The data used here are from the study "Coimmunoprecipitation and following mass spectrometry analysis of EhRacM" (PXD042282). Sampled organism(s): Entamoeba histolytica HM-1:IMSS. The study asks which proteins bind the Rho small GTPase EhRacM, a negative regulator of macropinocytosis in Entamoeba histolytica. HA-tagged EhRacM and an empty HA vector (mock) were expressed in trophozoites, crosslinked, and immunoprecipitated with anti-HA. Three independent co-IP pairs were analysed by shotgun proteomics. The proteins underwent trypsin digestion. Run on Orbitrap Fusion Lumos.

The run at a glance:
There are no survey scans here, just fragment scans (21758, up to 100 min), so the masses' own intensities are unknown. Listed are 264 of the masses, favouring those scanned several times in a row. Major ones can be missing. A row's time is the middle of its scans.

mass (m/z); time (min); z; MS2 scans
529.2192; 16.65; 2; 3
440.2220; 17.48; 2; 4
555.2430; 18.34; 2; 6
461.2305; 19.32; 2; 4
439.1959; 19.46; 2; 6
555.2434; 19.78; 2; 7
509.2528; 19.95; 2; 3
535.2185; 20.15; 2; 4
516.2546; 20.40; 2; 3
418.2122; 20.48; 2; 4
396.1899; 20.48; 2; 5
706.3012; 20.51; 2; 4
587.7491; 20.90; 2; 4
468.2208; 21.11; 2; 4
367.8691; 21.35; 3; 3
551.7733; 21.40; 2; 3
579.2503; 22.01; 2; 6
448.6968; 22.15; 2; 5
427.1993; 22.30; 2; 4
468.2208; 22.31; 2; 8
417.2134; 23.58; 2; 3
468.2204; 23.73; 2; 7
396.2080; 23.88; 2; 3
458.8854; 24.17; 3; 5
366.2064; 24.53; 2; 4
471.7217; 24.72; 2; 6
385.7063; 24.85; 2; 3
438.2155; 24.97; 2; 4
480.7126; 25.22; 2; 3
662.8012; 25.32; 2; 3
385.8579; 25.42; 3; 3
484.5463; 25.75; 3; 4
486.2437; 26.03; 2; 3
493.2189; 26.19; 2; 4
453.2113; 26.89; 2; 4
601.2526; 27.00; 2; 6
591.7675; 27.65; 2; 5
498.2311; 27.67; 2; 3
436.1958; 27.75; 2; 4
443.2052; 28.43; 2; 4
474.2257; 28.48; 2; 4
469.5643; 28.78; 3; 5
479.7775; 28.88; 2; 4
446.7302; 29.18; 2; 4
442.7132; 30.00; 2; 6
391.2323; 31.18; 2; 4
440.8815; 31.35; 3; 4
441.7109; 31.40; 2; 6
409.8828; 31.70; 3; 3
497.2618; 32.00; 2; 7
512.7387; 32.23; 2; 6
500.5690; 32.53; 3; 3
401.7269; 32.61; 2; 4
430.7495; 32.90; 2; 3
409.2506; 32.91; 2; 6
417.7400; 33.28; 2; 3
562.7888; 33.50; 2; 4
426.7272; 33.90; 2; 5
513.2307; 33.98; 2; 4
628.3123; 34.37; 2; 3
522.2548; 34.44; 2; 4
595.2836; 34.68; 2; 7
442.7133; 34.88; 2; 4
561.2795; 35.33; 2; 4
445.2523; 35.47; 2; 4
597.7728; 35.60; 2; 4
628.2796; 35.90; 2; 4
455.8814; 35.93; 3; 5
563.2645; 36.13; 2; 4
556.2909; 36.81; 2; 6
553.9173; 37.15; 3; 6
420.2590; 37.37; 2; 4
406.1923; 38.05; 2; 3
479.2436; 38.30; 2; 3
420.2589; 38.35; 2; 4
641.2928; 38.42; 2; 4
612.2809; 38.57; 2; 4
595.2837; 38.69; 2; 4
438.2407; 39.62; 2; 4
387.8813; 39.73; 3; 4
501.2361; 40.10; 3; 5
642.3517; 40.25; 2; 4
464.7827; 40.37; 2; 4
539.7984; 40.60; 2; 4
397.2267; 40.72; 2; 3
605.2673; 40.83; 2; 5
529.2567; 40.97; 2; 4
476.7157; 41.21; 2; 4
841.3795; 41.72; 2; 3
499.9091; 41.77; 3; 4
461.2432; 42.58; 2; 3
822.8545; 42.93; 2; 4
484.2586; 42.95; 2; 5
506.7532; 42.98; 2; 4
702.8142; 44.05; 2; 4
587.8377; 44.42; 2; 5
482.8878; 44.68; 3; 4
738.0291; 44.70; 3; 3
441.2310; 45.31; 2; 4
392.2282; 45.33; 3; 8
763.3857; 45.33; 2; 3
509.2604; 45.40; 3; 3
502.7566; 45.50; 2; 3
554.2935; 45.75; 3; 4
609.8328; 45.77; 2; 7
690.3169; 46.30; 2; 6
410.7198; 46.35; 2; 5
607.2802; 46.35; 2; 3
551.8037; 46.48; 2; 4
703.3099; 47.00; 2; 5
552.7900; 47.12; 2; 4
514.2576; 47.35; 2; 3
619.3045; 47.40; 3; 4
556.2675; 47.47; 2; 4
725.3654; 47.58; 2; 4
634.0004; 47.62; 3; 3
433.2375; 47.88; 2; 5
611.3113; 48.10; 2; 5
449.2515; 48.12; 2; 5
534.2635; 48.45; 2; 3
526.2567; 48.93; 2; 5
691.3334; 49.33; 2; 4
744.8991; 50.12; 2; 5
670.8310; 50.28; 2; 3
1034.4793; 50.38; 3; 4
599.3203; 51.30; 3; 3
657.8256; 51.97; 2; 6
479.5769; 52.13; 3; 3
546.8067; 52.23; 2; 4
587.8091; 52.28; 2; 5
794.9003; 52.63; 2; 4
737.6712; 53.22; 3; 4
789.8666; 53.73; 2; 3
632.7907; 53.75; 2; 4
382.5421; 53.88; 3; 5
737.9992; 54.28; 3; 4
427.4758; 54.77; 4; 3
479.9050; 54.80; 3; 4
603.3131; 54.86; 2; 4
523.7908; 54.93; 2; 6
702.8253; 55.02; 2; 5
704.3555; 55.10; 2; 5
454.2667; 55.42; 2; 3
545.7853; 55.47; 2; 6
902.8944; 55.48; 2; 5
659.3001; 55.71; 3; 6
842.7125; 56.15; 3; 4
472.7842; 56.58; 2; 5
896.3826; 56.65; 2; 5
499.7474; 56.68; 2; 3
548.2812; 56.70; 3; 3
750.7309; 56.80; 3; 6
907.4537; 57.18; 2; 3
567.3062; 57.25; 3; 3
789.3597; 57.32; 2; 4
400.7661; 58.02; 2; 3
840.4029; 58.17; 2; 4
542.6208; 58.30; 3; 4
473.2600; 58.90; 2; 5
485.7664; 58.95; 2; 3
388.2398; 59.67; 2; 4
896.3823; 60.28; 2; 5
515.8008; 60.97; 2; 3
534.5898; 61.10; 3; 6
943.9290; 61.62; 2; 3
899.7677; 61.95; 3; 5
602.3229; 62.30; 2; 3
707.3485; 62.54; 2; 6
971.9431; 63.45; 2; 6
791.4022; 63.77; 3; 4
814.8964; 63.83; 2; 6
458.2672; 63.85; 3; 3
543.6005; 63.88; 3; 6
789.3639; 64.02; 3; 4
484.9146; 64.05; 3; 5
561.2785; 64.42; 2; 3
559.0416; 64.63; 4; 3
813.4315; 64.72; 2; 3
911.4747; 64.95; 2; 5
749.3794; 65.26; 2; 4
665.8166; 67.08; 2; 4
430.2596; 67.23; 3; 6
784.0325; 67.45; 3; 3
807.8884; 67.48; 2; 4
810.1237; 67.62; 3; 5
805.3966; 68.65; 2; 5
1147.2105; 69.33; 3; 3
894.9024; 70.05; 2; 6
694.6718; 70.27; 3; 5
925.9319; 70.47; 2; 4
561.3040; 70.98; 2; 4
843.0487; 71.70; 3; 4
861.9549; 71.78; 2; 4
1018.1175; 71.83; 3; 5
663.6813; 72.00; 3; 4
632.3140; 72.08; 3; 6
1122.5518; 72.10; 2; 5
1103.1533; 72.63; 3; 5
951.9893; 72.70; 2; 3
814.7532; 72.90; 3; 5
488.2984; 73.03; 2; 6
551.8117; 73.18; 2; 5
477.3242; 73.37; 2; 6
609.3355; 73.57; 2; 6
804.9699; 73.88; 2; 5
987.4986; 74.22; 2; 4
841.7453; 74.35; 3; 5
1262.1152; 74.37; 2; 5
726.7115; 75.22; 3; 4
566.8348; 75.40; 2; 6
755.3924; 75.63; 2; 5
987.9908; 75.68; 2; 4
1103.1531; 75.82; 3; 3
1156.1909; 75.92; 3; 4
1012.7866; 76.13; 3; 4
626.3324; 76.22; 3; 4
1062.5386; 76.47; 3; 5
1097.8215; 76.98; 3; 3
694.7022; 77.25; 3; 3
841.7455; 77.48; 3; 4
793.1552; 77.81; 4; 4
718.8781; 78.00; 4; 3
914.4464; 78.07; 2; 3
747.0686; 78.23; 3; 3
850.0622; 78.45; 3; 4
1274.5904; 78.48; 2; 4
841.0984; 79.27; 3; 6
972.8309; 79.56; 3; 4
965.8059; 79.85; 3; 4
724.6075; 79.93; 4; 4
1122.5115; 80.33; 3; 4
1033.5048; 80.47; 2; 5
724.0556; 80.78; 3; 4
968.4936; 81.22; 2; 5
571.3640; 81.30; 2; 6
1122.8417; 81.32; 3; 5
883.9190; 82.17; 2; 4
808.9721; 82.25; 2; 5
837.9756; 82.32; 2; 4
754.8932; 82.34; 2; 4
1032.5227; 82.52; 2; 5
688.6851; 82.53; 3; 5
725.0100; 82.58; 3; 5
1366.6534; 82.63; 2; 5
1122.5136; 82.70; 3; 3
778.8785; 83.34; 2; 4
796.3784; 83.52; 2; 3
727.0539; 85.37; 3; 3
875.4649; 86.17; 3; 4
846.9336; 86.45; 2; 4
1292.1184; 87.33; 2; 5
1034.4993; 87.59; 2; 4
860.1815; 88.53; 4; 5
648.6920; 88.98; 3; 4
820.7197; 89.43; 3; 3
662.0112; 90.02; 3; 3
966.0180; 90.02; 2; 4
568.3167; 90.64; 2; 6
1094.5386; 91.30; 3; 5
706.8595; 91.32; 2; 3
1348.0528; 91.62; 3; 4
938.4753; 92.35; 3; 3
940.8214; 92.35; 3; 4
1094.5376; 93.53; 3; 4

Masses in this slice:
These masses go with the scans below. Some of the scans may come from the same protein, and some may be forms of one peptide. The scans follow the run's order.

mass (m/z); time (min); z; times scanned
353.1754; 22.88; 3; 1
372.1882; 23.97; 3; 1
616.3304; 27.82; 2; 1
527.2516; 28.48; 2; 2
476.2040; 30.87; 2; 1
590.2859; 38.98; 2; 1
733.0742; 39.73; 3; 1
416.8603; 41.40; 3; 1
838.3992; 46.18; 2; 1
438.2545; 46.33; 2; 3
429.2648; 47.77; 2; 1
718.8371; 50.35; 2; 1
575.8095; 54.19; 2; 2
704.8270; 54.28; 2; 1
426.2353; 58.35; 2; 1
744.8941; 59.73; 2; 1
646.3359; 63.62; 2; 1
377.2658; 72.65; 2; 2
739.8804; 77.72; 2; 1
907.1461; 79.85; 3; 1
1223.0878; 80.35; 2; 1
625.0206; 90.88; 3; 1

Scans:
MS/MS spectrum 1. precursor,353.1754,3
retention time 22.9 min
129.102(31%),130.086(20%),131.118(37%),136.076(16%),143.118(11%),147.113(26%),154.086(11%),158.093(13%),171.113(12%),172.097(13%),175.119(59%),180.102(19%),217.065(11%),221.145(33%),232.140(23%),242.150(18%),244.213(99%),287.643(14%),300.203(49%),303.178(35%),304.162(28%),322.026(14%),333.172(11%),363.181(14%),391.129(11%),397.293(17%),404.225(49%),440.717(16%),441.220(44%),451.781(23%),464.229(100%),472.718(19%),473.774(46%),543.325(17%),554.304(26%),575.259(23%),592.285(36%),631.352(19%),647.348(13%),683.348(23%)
Interpretation: IM[+15.9949]NELHER - 99%
Source protein: Glycogen debranching enzyme, putative (EHI_098360, C4LXB9)
Assignments: y1-NH3+ at 158.093; y1+ at 175.119; y2+ at 304.162; y5-H2O++ at 333.172; int. M[+15.9949]NE at 391.129; y7-CH4SO++ at 440.717; y3+ at 441.220; y7++ at 472.718; y4+ at 554.304; y5+ at 683.348

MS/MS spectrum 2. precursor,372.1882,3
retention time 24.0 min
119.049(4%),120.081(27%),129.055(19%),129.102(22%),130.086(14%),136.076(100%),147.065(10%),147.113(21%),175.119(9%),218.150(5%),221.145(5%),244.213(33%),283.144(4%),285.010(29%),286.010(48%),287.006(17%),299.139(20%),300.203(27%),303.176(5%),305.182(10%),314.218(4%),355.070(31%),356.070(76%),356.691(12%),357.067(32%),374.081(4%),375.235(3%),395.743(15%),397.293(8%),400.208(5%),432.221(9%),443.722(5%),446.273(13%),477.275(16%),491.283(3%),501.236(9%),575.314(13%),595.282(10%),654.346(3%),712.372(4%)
Interpretation: LDSSHEGITR - 90%
Source protein: Glycogen debranching enzyme, putative (EHI_098360, C4LXB9)
Assignments: y1+ at 175.119; y6++ at 356.691; y7++ at 400.208; y8++ at 443.722; y4+ at 446.273; y9++ at 501.236; y5+ at 575.314; y6+ at 712.372

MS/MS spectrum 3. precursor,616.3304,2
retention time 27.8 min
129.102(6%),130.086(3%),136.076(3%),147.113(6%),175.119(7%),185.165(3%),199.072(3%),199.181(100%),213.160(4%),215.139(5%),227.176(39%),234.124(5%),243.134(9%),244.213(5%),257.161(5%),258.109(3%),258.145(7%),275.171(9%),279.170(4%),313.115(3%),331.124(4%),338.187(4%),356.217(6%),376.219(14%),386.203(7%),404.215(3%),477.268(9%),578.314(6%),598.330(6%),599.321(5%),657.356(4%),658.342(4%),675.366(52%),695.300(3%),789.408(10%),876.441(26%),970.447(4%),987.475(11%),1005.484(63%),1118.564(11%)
Interpretation: IIESNPTTTQK - 99%
Source protein: LIM zinc finger domain containing protein (EHI_158150, C4M2D4)
Assignments: y1-H2O+ at 129.102; y1-NH3+ at 130.086; y1+ at 147.113; a2+ at 199.181; int. IE-CO at 215.139; b2+ at 227.176; int. IE at 243.134; y2-H2O+ at 257.161; y2-NH3+ at 258.145; y2+ at 275.171; int. ESN-H2O at 313.115; int. ESN at 331.124; y6++ at 338.187; b3+ at 356.217; y3+ at 376.219; y7-H2O++ at 386.203; y4+ at 477.268; y5+ at 578.314; y6-H2O+ at 657.356; y6-NH3+ at 658.342; y6+ at 675.366; y7+ at 789.408; y8+ at 876.441; y9-H2O+ at 987.475; y9+ at 1005.484; y10+ at 1118.564

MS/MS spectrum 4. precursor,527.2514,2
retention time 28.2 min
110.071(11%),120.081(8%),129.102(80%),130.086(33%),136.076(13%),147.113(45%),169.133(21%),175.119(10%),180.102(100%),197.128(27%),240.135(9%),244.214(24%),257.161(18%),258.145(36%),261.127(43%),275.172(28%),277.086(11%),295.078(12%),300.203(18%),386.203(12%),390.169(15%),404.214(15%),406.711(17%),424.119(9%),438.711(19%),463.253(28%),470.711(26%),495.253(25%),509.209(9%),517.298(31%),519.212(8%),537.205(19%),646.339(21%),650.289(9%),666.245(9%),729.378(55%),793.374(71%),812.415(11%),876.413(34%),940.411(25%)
Interpretation: LM[+15.9949]M[+15.9949]ELEQK - 99%
Source protein: LIM zinc finger domain containing protein (EHI_158150, C4M2D4)
Assignments: y1-H2O+ at 129.102; y1-NH3+ at 130.086; y1+ at 147.113; b2-CH4SO+ at 197.128; y2-H2O+ at 257.161; y2-NH3+ at 258.145; b2+ at 261.127; y2+ at 275.172; int. M[+15.9949]E at 277.086; int. M[+15.9949]M[+15.9949] at 295.078; y3-H2O+ at 386.203; int. M[+15.9949]EL at 390.169; y3+ at 404.214; int. M[+15.9949]M[+15.9949]E at 424.119; y7-CH4SO++ at 438.711; y7++ at 470.711; parent-CH4SO++ at 495.253; a4+ at 509.209; y4+ at 517.298; int. M[+15.9949]ELE at 519.212; b4+ at 537.205; y5+ at 646.339; b5+ at 650.289; y6-CH4SO+ at 729.378; y6+ at 793.374; y7-CH4SO+ at 876.413; y7+ at 940.411

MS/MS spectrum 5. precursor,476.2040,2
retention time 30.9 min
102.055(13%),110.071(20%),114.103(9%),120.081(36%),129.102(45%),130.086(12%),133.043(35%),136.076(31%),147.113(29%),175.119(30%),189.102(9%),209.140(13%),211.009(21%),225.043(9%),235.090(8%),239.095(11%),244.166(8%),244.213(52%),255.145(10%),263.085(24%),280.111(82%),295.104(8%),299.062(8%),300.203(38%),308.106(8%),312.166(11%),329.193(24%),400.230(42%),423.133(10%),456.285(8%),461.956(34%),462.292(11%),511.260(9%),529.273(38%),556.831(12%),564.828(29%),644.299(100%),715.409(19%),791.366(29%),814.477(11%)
Interpretation: C[+57.0215]FDEAGPR - 99%
Source protein: Glycogen debranching enzyme, putative (EHI_098360, C4LXB9)
Assignments: Imm-E at 102.055; Imm-F at 120.081; a1+ at 133.043; y1+ at 175.119; y2-NH3+ at 255.145; a2+ at 280.111; b2+ at 308.106; y3-NH3+ at 312.166; y3+ at 329.193; y4+ at 400.230; b3+ at 423.133; y5-H2O+ at 511.260; y5+ at 529.273; y6+ at 644.299; y7+ at 791.366

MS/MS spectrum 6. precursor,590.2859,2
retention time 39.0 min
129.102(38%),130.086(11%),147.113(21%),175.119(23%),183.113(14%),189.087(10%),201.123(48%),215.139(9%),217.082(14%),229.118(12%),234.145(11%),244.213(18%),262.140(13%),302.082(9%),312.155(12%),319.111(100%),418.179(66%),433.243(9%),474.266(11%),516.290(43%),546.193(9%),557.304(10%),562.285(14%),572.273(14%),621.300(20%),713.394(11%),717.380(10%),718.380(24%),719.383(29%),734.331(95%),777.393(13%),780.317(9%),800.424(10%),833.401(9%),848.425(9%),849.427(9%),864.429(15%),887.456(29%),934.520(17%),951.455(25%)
Interpretation: EVSSGVM[+15.9949]ALDR - 99%
Source protein: LIM zinc finger domain containing protein (EHI_158150, C4M2D4)
Assignments: y1+ at 175.119; a2+ at 201.123; b2+ at 229.118; y4+ at 474.266; y5-CH4SO+ at 557.304; y5+ at 621.300; y7-CH4SO+ at 713.394; y7+ at 777.393; y8-CH4SO+ at 800.424; y8+ at 864.429; y9-CH4SO+ at 887.456; y9+ at 951.455

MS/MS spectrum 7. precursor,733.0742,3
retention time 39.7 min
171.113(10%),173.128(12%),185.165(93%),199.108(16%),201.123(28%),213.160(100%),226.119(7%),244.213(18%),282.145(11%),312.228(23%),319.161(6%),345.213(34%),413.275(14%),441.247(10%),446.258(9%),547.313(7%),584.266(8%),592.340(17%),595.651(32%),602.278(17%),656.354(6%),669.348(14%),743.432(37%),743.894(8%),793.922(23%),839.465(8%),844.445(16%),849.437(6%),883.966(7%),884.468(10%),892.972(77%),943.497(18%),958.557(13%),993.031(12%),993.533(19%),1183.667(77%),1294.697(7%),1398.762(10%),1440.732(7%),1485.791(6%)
Interpretation: LVVTPTTSSQPQSKPVTTPTK - 99%
Source protein: LIM zinc finger domain containing protein (EHI_158150, C4M2D4)
Assignments: int. TP-CO at 171.113; int. VT-CO at 173.128; a2+ at 185.165; int. TP at 199.108; int. VT at 201.123; b2+ at 213.160; int. QP at 226.119; b3+ at 312.228; y3+ at 345.213; b4+ at 413.275; int. PQSK at 441.247; y4+ at 446.258; y5+ at 547.313; y11++ at 592.340; int. PTTSSQ at 602.278; y7+ at 743.432; y15++ at 793.922; y16++ at 844.445; y17-H2O++ at 883.966; y17-NH3++ at 884.468; y17++ at 892.972; y18++ at 943.497; y9+ at 958.557; y19++ at 993.031; y19++ isotope at 993.533; y11+ at 1183.667; y12-NH3+ at 1294.697; y13+ at 1398.762; y14+ at 1485.791

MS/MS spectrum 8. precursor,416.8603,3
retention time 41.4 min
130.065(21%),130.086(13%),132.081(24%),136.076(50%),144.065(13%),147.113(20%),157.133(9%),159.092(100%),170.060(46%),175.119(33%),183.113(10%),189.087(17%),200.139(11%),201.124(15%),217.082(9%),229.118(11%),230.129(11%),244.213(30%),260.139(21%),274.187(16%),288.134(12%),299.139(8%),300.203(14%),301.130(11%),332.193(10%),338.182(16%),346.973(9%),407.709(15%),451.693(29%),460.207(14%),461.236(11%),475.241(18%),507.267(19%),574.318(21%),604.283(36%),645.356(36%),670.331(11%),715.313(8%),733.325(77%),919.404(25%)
Interpretation: IDTWEEHYR - 99%
Source protein: Glycogen debranching enzyme, putative (EHI_098360, C4LXB9)
Assignments: Imm-Y at 136.076; Imm-W at 159.092; y1+ at 175.119; int. DT-CO at 189.087; a2+ at 201.124; int. DT at 217.082; b2+ at 229.118; int. TW-CO at 260.139; int. TW at 288.134; int. HY at 301.130; y2+ at 338.182; y6-NH3++ at 451.693; y6++ at 460.207; y3+ at 475.241; y4+ at 604.283; y5-H2O+ at 715.313; y5+ at 733.325; y6+ at 919.404

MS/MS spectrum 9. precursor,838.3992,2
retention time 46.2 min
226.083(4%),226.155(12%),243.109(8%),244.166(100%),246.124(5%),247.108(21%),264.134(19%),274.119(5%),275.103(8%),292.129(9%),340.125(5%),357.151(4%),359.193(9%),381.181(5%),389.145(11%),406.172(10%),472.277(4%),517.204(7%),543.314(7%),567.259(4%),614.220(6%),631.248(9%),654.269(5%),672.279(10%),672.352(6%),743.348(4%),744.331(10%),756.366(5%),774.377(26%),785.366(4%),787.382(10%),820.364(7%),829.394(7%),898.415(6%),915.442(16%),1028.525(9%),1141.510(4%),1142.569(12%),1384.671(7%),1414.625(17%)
Interpretation: QYNQNIQDEALDPK - 99%
Source protein: 26S proteasome non-ATPase regulatory subunit 14, putative (EHI_164750, C4M1W8)
Assignments: y2-H2O+ at 226.155; int. NQ at 243.109; y2+ at 244.166; a2+ at 264.134; b2-H2O+ at 274.119; b2-NH3+ at 275.103; b2+ at 292.129; int. NQN at 357.151; y3+ at 359.193; b3-NH3+ at 389.145; b3+ at 406.172; y4+ at 472.277; b4-NH3+ at 517.204; y5+ at 543.314; b5-NH3+ at 631.248; y6+ at 672.352; b6-H2O+ at 743.348; b6-NH3+ at 744.331; y13++ at 774.377; y7+ at 787.382; parent-H2O++ at 829.394; y8-NH3+ at 898.415; y8+ at 915.442; y9+ at 1028.525; y10+ at 1142.569; y12+ at 1384.671; b12-H2O+ at 1414.625

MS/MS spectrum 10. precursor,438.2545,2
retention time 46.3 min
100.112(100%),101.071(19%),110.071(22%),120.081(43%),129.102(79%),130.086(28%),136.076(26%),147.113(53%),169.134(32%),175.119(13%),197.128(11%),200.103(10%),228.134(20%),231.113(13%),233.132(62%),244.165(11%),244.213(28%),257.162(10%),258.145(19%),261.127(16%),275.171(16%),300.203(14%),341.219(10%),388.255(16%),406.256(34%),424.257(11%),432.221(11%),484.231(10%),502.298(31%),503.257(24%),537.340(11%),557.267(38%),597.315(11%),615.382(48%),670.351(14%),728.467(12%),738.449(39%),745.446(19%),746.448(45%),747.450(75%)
Interpretation: M[+15.9949]LLNLQK - 99%
Source protein: 26S proteasome non-ATPase regulatory subunit 14, putative (EHI_164750, C4M1W8)
Assignments: Imm-Q at 101.071; y1-H2O+ at 129.102; y1-NH3+ at 130.086; y1+ at 147.113; b2-CH4SO+ at 197.128; a2+ at 233.132; y2-H2O+ at 257.162; y2-NH3+ at 258.145; b2+ at 261.127; y2+ at 275.171; int. LLN at 341.219; y3+ at 388.255; parent-CH4SO++ at 406.256; b4-CH4SO+ at 424.257; y4+ at 502.298; b5-CH4SO+ at 537.340; y5+ at 615.382; y6+ at 728.467

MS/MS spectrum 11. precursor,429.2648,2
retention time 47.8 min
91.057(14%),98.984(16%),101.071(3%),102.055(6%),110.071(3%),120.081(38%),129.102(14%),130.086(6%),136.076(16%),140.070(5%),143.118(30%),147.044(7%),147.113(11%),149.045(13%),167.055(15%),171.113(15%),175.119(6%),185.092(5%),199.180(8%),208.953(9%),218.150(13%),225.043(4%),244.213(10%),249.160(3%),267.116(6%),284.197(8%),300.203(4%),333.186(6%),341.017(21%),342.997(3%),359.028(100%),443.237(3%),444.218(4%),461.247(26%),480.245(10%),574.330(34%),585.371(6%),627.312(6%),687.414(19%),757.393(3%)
Interpretation: GLLLQTGR - 99%
Source protein: Glycogen debranching enzyme, putative (EHI_098360, C4LXB9)
Assignments: Imm-Q at 101.071; a2+ at 143.118; b2+ at 171.113; y1+ at 175.119; b3+ at 284.197; y3+ at 333.186; y4-H2O+ at 443.237; y4-NH3+ at 444.218; y4+ at 461.247; y5+ at 574.330; y6+ at 687.414

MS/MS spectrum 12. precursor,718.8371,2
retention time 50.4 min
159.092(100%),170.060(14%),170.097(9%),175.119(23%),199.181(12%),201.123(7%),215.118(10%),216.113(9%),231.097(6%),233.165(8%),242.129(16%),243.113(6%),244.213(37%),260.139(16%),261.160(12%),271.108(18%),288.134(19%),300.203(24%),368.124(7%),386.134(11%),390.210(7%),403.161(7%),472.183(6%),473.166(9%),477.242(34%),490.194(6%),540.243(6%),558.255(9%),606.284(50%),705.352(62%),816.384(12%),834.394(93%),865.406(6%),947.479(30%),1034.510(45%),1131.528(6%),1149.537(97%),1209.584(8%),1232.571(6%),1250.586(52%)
Interpretation: WTDSLEVESSQR - 99%
Source protein: 26S proteasome non-ATPase regulatory subunit 14, putative (EHI_164750, C4M1W8)
Assignments: Imm-W at 159.092; y1+ at 175.119; int. SL at 201.123; a2+ at 260.139; b2+ at 288.134; y3+ at 390.210; b3+ at 403.161; b4-H2O+ at 472.183; y4+ at 477.242; b4+ at 490.194; y5+ at 606.284; y6+ at 705.352; y7-H2O+ at 816.384; y7+ at 834.394; y8+ at 947.479; y9+ at 1034.510; y10-H2O+ at 1131.528; y10+ at 1149.537; y11-H2O+ at 1232.571; y11+ at 1250.586

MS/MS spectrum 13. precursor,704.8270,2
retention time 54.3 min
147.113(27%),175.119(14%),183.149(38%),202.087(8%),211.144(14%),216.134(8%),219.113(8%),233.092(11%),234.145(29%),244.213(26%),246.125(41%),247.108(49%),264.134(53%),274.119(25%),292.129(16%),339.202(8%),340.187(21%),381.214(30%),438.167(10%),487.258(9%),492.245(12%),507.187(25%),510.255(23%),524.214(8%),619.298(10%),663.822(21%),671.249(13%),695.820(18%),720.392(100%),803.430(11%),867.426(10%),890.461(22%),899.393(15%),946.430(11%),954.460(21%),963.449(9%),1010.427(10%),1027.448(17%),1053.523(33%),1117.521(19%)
Interpretation: QYYSM[+15.9949]PIEFSK - 99%
Source protein: 26S proteasome non-ATPase regulatory subunit 14, putative (EHI_164750, C4M1W8)
Assignments: y1+ at 147.113; int. PI-CO at 183.149; int. PI at 211.144; y2-H2O+ at 216.134; y2+ at 234.145; a2+ at 264.134; b2-H2O+ at 274.119; b2+ at 292.129; int. PIE at 340.187; y3+ at 381.214; b3-NH3+ at 438.167; int. PIEF at 487.258; y4-H2O+ at 492.245; y4+ at 510.255; b4-H2O+ at 524.214; b5-H2O+ at 671.249; parent-H2O++ at 695.820; y6+ at 720.392; y7-CH4SO+ at 803.430; y7+ at 867.426; y8-CH4SO+ at 890.461; b7+ at 899.393; y8+ at 954.460; b8-H2O+ at 1010.427; y9-CH4SO+ at 1053.523; y9+ at 1117.521

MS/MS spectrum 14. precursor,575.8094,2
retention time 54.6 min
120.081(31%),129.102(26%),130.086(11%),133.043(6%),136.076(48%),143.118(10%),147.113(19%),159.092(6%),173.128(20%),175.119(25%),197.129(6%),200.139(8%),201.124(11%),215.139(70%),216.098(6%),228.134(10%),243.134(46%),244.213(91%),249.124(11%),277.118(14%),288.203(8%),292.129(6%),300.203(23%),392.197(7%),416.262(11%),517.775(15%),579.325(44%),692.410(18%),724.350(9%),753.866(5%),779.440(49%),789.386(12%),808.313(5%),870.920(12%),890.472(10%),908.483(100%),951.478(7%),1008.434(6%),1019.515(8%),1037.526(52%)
Interpretation: IEESIYQLR - 99%
Source protein: Glycogen debranching enzyme, putative (EHI_098360, C4LXB9)
Assignments: Imm-Y at 136.076; int. SI-CO at 173.128; y1+ at 175.119; int. SI at 201.124; a2+ at 215.139; b2+ at 243.134; y2+ at 288.203; int. YQ at 292.129; y3+ at 416.262; y4+ at 579.325; y5+ at 692.410; y6+ at 779.440; y7-H2O+ at 890.472; y7+ at 908.483; y8-H2O+ at 1019.515; y8+ at 1037.526

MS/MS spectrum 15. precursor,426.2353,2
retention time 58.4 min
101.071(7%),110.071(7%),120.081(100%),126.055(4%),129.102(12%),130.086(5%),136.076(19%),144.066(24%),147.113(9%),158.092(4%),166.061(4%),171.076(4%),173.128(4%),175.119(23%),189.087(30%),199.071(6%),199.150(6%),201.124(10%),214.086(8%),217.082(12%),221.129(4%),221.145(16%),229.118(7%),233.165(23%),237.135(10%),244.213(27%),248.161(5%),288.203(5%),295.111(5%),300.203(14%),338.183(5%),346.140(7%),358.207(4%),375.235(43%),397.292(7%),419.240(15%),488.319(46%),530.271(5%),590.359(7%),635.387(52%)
Interpretation: DTFISLR - 90%
Source protein: Glycogen debranching enzyme, putative (EHI_098360, C4LXB9)
Assignments: Imm-F at 120.081; y1-NH3+ at 158.092; int. IS-CO at 173.128; y1+ at 175.119; a2+ at 189.087; b2-H2O+ at 199.071; int. IS at 201.124; b2+ at 217.082; y2+ at 288.203; b3-H2O+ at 346.140; y3-NH3+ at 358.207; y3+ at 375.235; y4+ at 488.319; y5+ at 635.387

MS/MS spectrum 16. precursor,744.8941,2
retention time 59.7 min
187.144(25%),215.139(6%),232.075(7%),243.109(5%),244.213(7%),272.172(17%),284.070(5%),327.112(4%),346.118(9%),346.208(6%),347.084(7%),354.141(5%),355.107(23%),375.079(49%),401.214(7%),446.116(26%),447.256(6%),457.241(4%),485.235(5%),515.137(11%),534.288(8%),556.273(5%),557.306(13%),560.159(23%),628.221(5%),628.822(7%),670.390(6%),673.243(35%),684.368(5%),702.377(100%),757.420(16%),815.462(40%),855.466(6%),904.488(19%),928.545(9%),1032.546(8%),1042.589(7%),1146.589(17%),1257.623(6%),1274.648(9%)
Interpretation: TIQNQFSLGVEPR - 99%
Source protein: 26S proteasome non-ATPase regulatory subunit 14, putative (EHI_164750, C4M1W8)
Assignments: a2+ at 187.144; b2+ at 215.139; y2+ at 272.172; y3+ at 401.214; b4+ at 457.241; y5+ at 557.306; y11-H2O++ at 628.822; y6+ at 670.390; y7+ at 757.420; y8+ at 904.488; y9+ at 1032.546; y10+ at 1146.589; y11-NH3+ at 1257.623; y11+ at 1274.648

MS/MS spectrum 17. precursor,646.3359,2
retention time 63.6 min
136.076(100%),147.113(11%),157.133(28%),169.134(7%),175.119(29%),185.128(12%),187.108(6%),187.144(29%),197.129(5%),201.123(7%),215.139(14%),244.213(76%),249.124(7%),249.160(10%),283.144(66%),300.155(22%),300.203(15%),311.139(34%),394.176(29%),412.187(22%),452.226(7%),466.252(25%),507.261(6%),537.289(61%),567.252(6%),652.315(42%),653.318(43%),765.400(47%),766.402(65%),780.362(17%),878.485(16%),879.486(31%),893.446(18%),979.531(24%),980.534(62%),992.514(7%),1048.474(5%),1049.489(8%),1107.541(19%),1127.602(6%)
Interpretation: AIDVLNVDNYR - 99%
Source protein: Glycogen debranching enzyme, putative (EHI_098360, C4LXB9)
Assignments: Imm-Y at 136.076; a2+ at 157.133; y1+ at 175.119; b2+ at 185.128; b3+ at 300.155; y3+ at 452.226; y4+ at 567.252; y6+ at 780.362; y7+ at 893.446; y8+ at 992.514; y9+ at 1107.541

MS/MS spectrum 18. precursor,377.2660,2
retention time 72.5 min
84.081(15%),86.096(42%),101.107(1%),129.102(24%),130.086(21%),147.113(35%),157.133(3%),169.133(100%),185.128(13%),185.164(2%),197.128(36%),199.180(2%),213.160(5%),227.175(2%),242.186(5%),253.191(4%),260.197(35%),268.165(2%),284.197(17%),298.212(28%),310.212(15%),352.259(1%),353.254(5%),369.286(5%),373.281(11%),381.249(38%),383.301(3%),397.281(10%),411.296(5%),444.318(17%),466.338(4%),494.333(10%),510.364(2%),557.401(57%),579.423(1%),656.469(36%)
Interpretation: PVIALLK - 60%; or VPIALLK - 10%
These differ by one swap of neighbours.
Assignments under the best match: Imm-K-NH3 at 84.081; Imm-L/I at 86.096; Imm-K at 101.107; y1-H2O+ at 129.102; y1-NH3+ at 130.086; y1+ at 147.113; int. IA-CO at 157.133; a2+ at 169.133; int. IA at 185.128; int. VI-CO at 185.164; b2+ at 197.128; int. LL-CO at 199.180; int. VI at 213.160; int. LL at 227.175; y2-H2O+ at 242.186; y2+ at 260.197; int. VIA at 284.197; int. IAL at 298.212; b3+ at 310.212; a4+ at 353.254; y3+ at 373.281; b4+ at 381.249; int. VIAL at 397.281; int. IALL at 411.296; y4+ at 444.318; a5+ at 466.338; b5+ at 494.333; y5+ at 557.401; y6+ at 656.469

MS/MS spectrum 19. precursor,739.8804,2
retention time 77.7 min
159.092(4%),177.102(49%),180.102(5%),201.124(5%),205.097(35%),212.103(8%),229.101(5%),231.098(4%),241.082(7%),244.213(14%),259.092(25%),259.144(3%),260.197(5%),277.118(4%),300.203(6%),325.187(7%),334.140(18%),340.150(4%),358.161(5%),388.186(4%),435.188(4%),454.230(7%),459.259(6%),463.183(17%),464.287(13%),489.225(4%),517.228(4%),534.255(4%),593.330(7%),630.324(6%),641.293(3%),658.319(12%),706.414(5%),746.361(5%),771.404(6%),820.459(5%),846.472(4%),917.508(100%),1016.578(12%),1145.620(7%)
Interpretation: GFEEVPNLEGFIK - 99%
Source protein: Glycogen debranching enzyme, putative (EHI_098360, C4LXB9)
Assignments: a2+ at 177.102; b2+ at 205.097; int. PN at 212.103; int. EE-CO at 231.098; int. EE-H2O at 241.082; int. EE at 259.092; y2+ at 260.197; int. FE at 277.118; int. PNL at 325.187; b3+ at 334.140; int. EEV-H2O at 340.150; int. EEV at 358.161; a4+ at 435.188; int. PNLE at 454.230; y8++ at 459.259; b4+ at 463.183; y4+ at 464.287; y5+ at 593.330; b6-H2O+ at 641.293; int. PNLEGF at 658.319; y6+ at 706.414; y7+ at 820.459; y8+ at 917.508; y9+ at 1016.578; y10+ at 1145.620

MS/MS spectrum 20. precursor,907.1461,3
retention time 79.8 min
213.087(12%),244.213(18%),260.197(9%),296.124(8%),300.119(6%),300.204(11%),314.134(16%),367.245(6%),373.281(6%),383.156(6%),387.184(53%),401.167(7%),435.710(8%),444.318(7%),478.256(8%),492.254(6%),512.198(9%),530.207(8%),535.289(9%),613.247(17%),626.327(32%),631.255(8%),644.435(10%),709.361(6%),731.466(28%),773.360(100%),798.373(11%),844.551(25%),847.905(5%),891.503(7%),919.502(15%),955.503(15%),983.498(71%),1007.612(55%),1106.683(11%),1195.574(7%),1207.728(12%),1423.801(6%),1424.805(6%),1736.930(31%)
Interpretation: RPISGDM[+15.9949]PLPDTSETVYISSLALLK - 99%
Source protein: 26S proteasome non-ATPase regulatory subunit 14, putative (EHI_164750, C4M1W8)
Assignments: int. PD at 213.087; y2+ at 260.197; int. PDT-H2O at 296.124; int. PDT at 314.134; b3+ at 367.245; y3+ at 373.281; b7++ at 387.184; int. PDTS at 401.167; b8++ at 435.710; y4+ at 444.318; b9++ at 492.254; int. PDTSE at 530.207; b6+ at 626.327; int. PDTSET at 631.255; y6+ at 644.435; b7-CH4SO+ at 709.361; y7+ at 731.466; b7+ at 773.360; b15-H2O++ at 798.373; y8+ at 844.551; b16-H2O++ at 847.905; b9-CH4SO+ at 919.502; a9+ at 955.503; b9+ at 983.498; y9+ at 1007.612; y10+ at 1106.683; b11+ at 1195.574; y11+ at 1207.728; y13+ at 1423.801; y13+ isotope at 1424.805; y16+ at 1736.930

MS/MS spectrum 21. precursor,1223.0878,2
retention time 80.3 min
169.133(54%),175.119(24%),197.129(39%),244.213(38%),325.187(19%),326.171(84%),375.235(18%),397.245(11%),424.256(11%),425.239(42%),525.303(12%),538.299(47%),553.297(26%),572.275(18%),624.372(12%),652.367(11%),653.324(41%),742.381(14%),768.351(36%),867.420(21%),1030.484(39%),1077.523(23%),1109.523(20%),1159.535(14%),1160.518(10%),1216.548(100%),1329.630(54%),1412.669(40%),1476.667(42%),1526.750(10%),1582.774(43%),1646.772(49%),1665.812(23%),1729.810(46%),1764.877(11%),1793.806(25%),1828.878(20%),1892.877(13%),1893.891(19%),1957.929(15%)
Interpretation: AGVPVEVM[+15.9949]GLM[+15.9949]LGEYVDDYTVR - 99%
Source protein: 26S proteasome non-ATPase regulatory subunit 14, putative (EHI_164750, C4M1W8)
Assignments: int. VP-CO at 169.133; y1+ at 175.119; int. VP at 197.129; b4+ at 325.187; int. PVE at 326.171; y3+ at 375.235; b5+ at 424.256; int. VPVE at 425.239; a6+ at 525.303; y4+ at 538.299; b6+ at 553.297; int. PVEVM[+15.9949] at 572.275; a7+ at 624.372; b7+ at 652.367; y5+ at 653.324; y6+ at 768.351; y7+ at 867.420; y8+ at 1030.484; y19-CH4SO++ at 1077.523; y19++ at 1109.523; y9+ at 1159.535; y10+ at 1216.548; y11+ at 1329.630; y12-CH4SO+ at 1412.669; y12+ at 1476.667; y14-CH4SO+ at 1582.774; y14+ at 1646.772; y15-CH4SO+ at 1729.810; y15+ at 1793.806; y16-CH4SO+ at 1828.878; y16+ at 1892.877; y16+ isotope at 1893.891; y17-CH4SO+ at 1957.929

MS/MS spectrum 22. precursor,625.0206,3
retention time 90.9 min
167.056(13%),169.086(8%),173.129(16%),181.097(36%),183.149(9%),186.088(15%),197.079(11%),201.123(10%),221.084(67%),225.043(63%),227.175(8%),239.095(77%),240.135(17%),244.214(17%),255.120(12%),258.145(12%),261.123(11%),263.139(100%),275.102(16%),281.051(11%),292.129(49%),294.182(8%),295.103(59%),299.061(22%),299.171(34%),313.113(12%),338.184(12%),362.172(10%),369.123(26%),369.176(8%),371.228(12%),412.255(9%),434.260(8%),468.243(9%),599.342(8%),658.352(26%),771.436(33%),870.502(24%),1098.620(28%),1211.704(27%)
Interpretation: YQIGSIIDIVLSHISSK - 90%
Source protein: Glycogen debranching enzyme, putative (EHI_098360, C4LXB9)
Assignments: int. IGS-H2O at 240.135; int. IGS at 258.145; b2-NH3+ at 275.102; b2+ at 292.129; int. QIG at 299.171; int. LSH at 338.184; int. IGSI at 371.228; y4+ at 434.260; y6+ at 658.352; y7+ at 771.436; y8+ at 870.502; y10+ at 1098.620; y11+ at 1211.704

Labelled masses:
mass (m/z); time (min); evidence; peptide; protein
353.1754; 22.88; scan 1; IM[+15.9949]NELHER; Glycogen debranching enzyme, putative (C4LXB9)
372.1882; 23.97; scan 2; LDSSHEGITR; Glycogen debranching enzyme, putative (C4LXB9)
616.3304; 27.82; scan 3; IIESNPTTTQK; LIM zinc finger domain containing protein (C4M2D4)
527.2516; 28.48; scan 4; LM[+15.9949]M[+15.9949]ELEQK; LIM zinc finger domain containing protein (C4M2D4)
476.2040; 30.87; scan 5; C[+57.0215]FDEAGPR; Glycogen debranching enzyme, putative (C4LXB9)
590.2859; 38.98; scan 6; EVSSGVM[+15.9949]ALDR; LIM zinc finger domain containing protein (C4M2D4)
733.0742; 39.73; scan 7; LVVTPTTSSQPQSKPVTTPTK; LIM zinc finger domain containing protein (C4M2D4)
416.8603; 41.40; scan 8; IDTWEEHYR; Glycogen debranching enzyme, putative (C4LXB9)
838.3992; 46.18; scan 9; QYNQNIQDEALDPK; 26S proteasome non-ATPase regulatory subunit 14, putative (C4M1W8)
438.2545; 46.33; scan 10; M[+15.9949]LLNLQK; 26S proteasome non-ATPase regulatory subunit 14, putative (C4M1W8)
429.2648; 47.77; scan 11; GLLLQTGR; Glycogen debranching enzyme, putative (C4LXB9)
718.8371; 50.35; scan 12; WTDSLEVESSQR; 26S proteasome non-ATPase regulatory subunit 14, putative (C4M1W8)
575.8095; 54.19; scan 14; IEESIYQLR; Glycogen debranching enzyme, putative (C4LXB9)
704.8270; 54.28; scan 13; QYYSM[+15.9949]PIEFSK; 26S proteasome non-ATPase regulatory subunit 14, putative (C4M1W8)
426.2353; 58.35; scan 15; DTFISLR; Glycogen debranching enzyme, putative (C4LXB9)
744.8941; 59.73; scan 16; TIQNQFSLGVEPR; 26S proteasome non-ATPase regulatory subunit 14, putative (C4M1W8)
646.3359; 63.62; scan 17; AIDVLNVDNYR; Glycogen debranching enzyme, putative (C4LXB9)
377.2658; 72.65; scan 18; PVIALLK (uncertain); -
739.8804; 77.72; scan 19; GFEEVPNLEGFIK; Glycogen debranching enzyme, putative (C4LXB9)
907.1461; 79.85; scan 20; RPISGDM[+15.9949]PLPDTSETVYISSLALLK; 26S proteasome non-ATPase regulatory subunit 14, putative (C4M1W8)
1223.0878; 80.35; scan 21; AGVPVEVM[+15.9949]GLM[+15.9949]LGEYVDDYTVR; 26S proteasome non-ATPase regulatory subunit 14, putative (C4M1W8)
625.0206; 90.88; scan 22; YQIGSIIDIVLSHISSK; Glycogen debranching enzyme, putative (C4LXB9)

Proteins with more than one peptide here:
- Scans 1, 2, 5, 8, 11, 14, 15, 17, 19 and 22: 10 peptides of Glycogen debranching enzyme, putative (EHI_098360, C4LXB9). These scans cover residues 129-137, 188-196, 199-215, 349-372, 393-400, 677-684, 998-1012 and 1078-1087 of its 1428 residues.
- Scans 3, 4, 6 and 7: 4 peptides of LIM zinc finger domain containing protein (EHI_158150, C4M2D4). These scans cover residues 30-37, 92-112, 147-157 and 220-230 of its 323 residues.
- Scans 9, 10, 12, 13, 16, 20 and 21: 7 peptides of 26S proteasome non-ATPase regulatory subunit 14, putative (EHI_164750, C4M1W8). These scans cover residues 8-32, 39-60, 154-166, 190-200, 207-213, 216-227 and 244-257 of its 298 residues.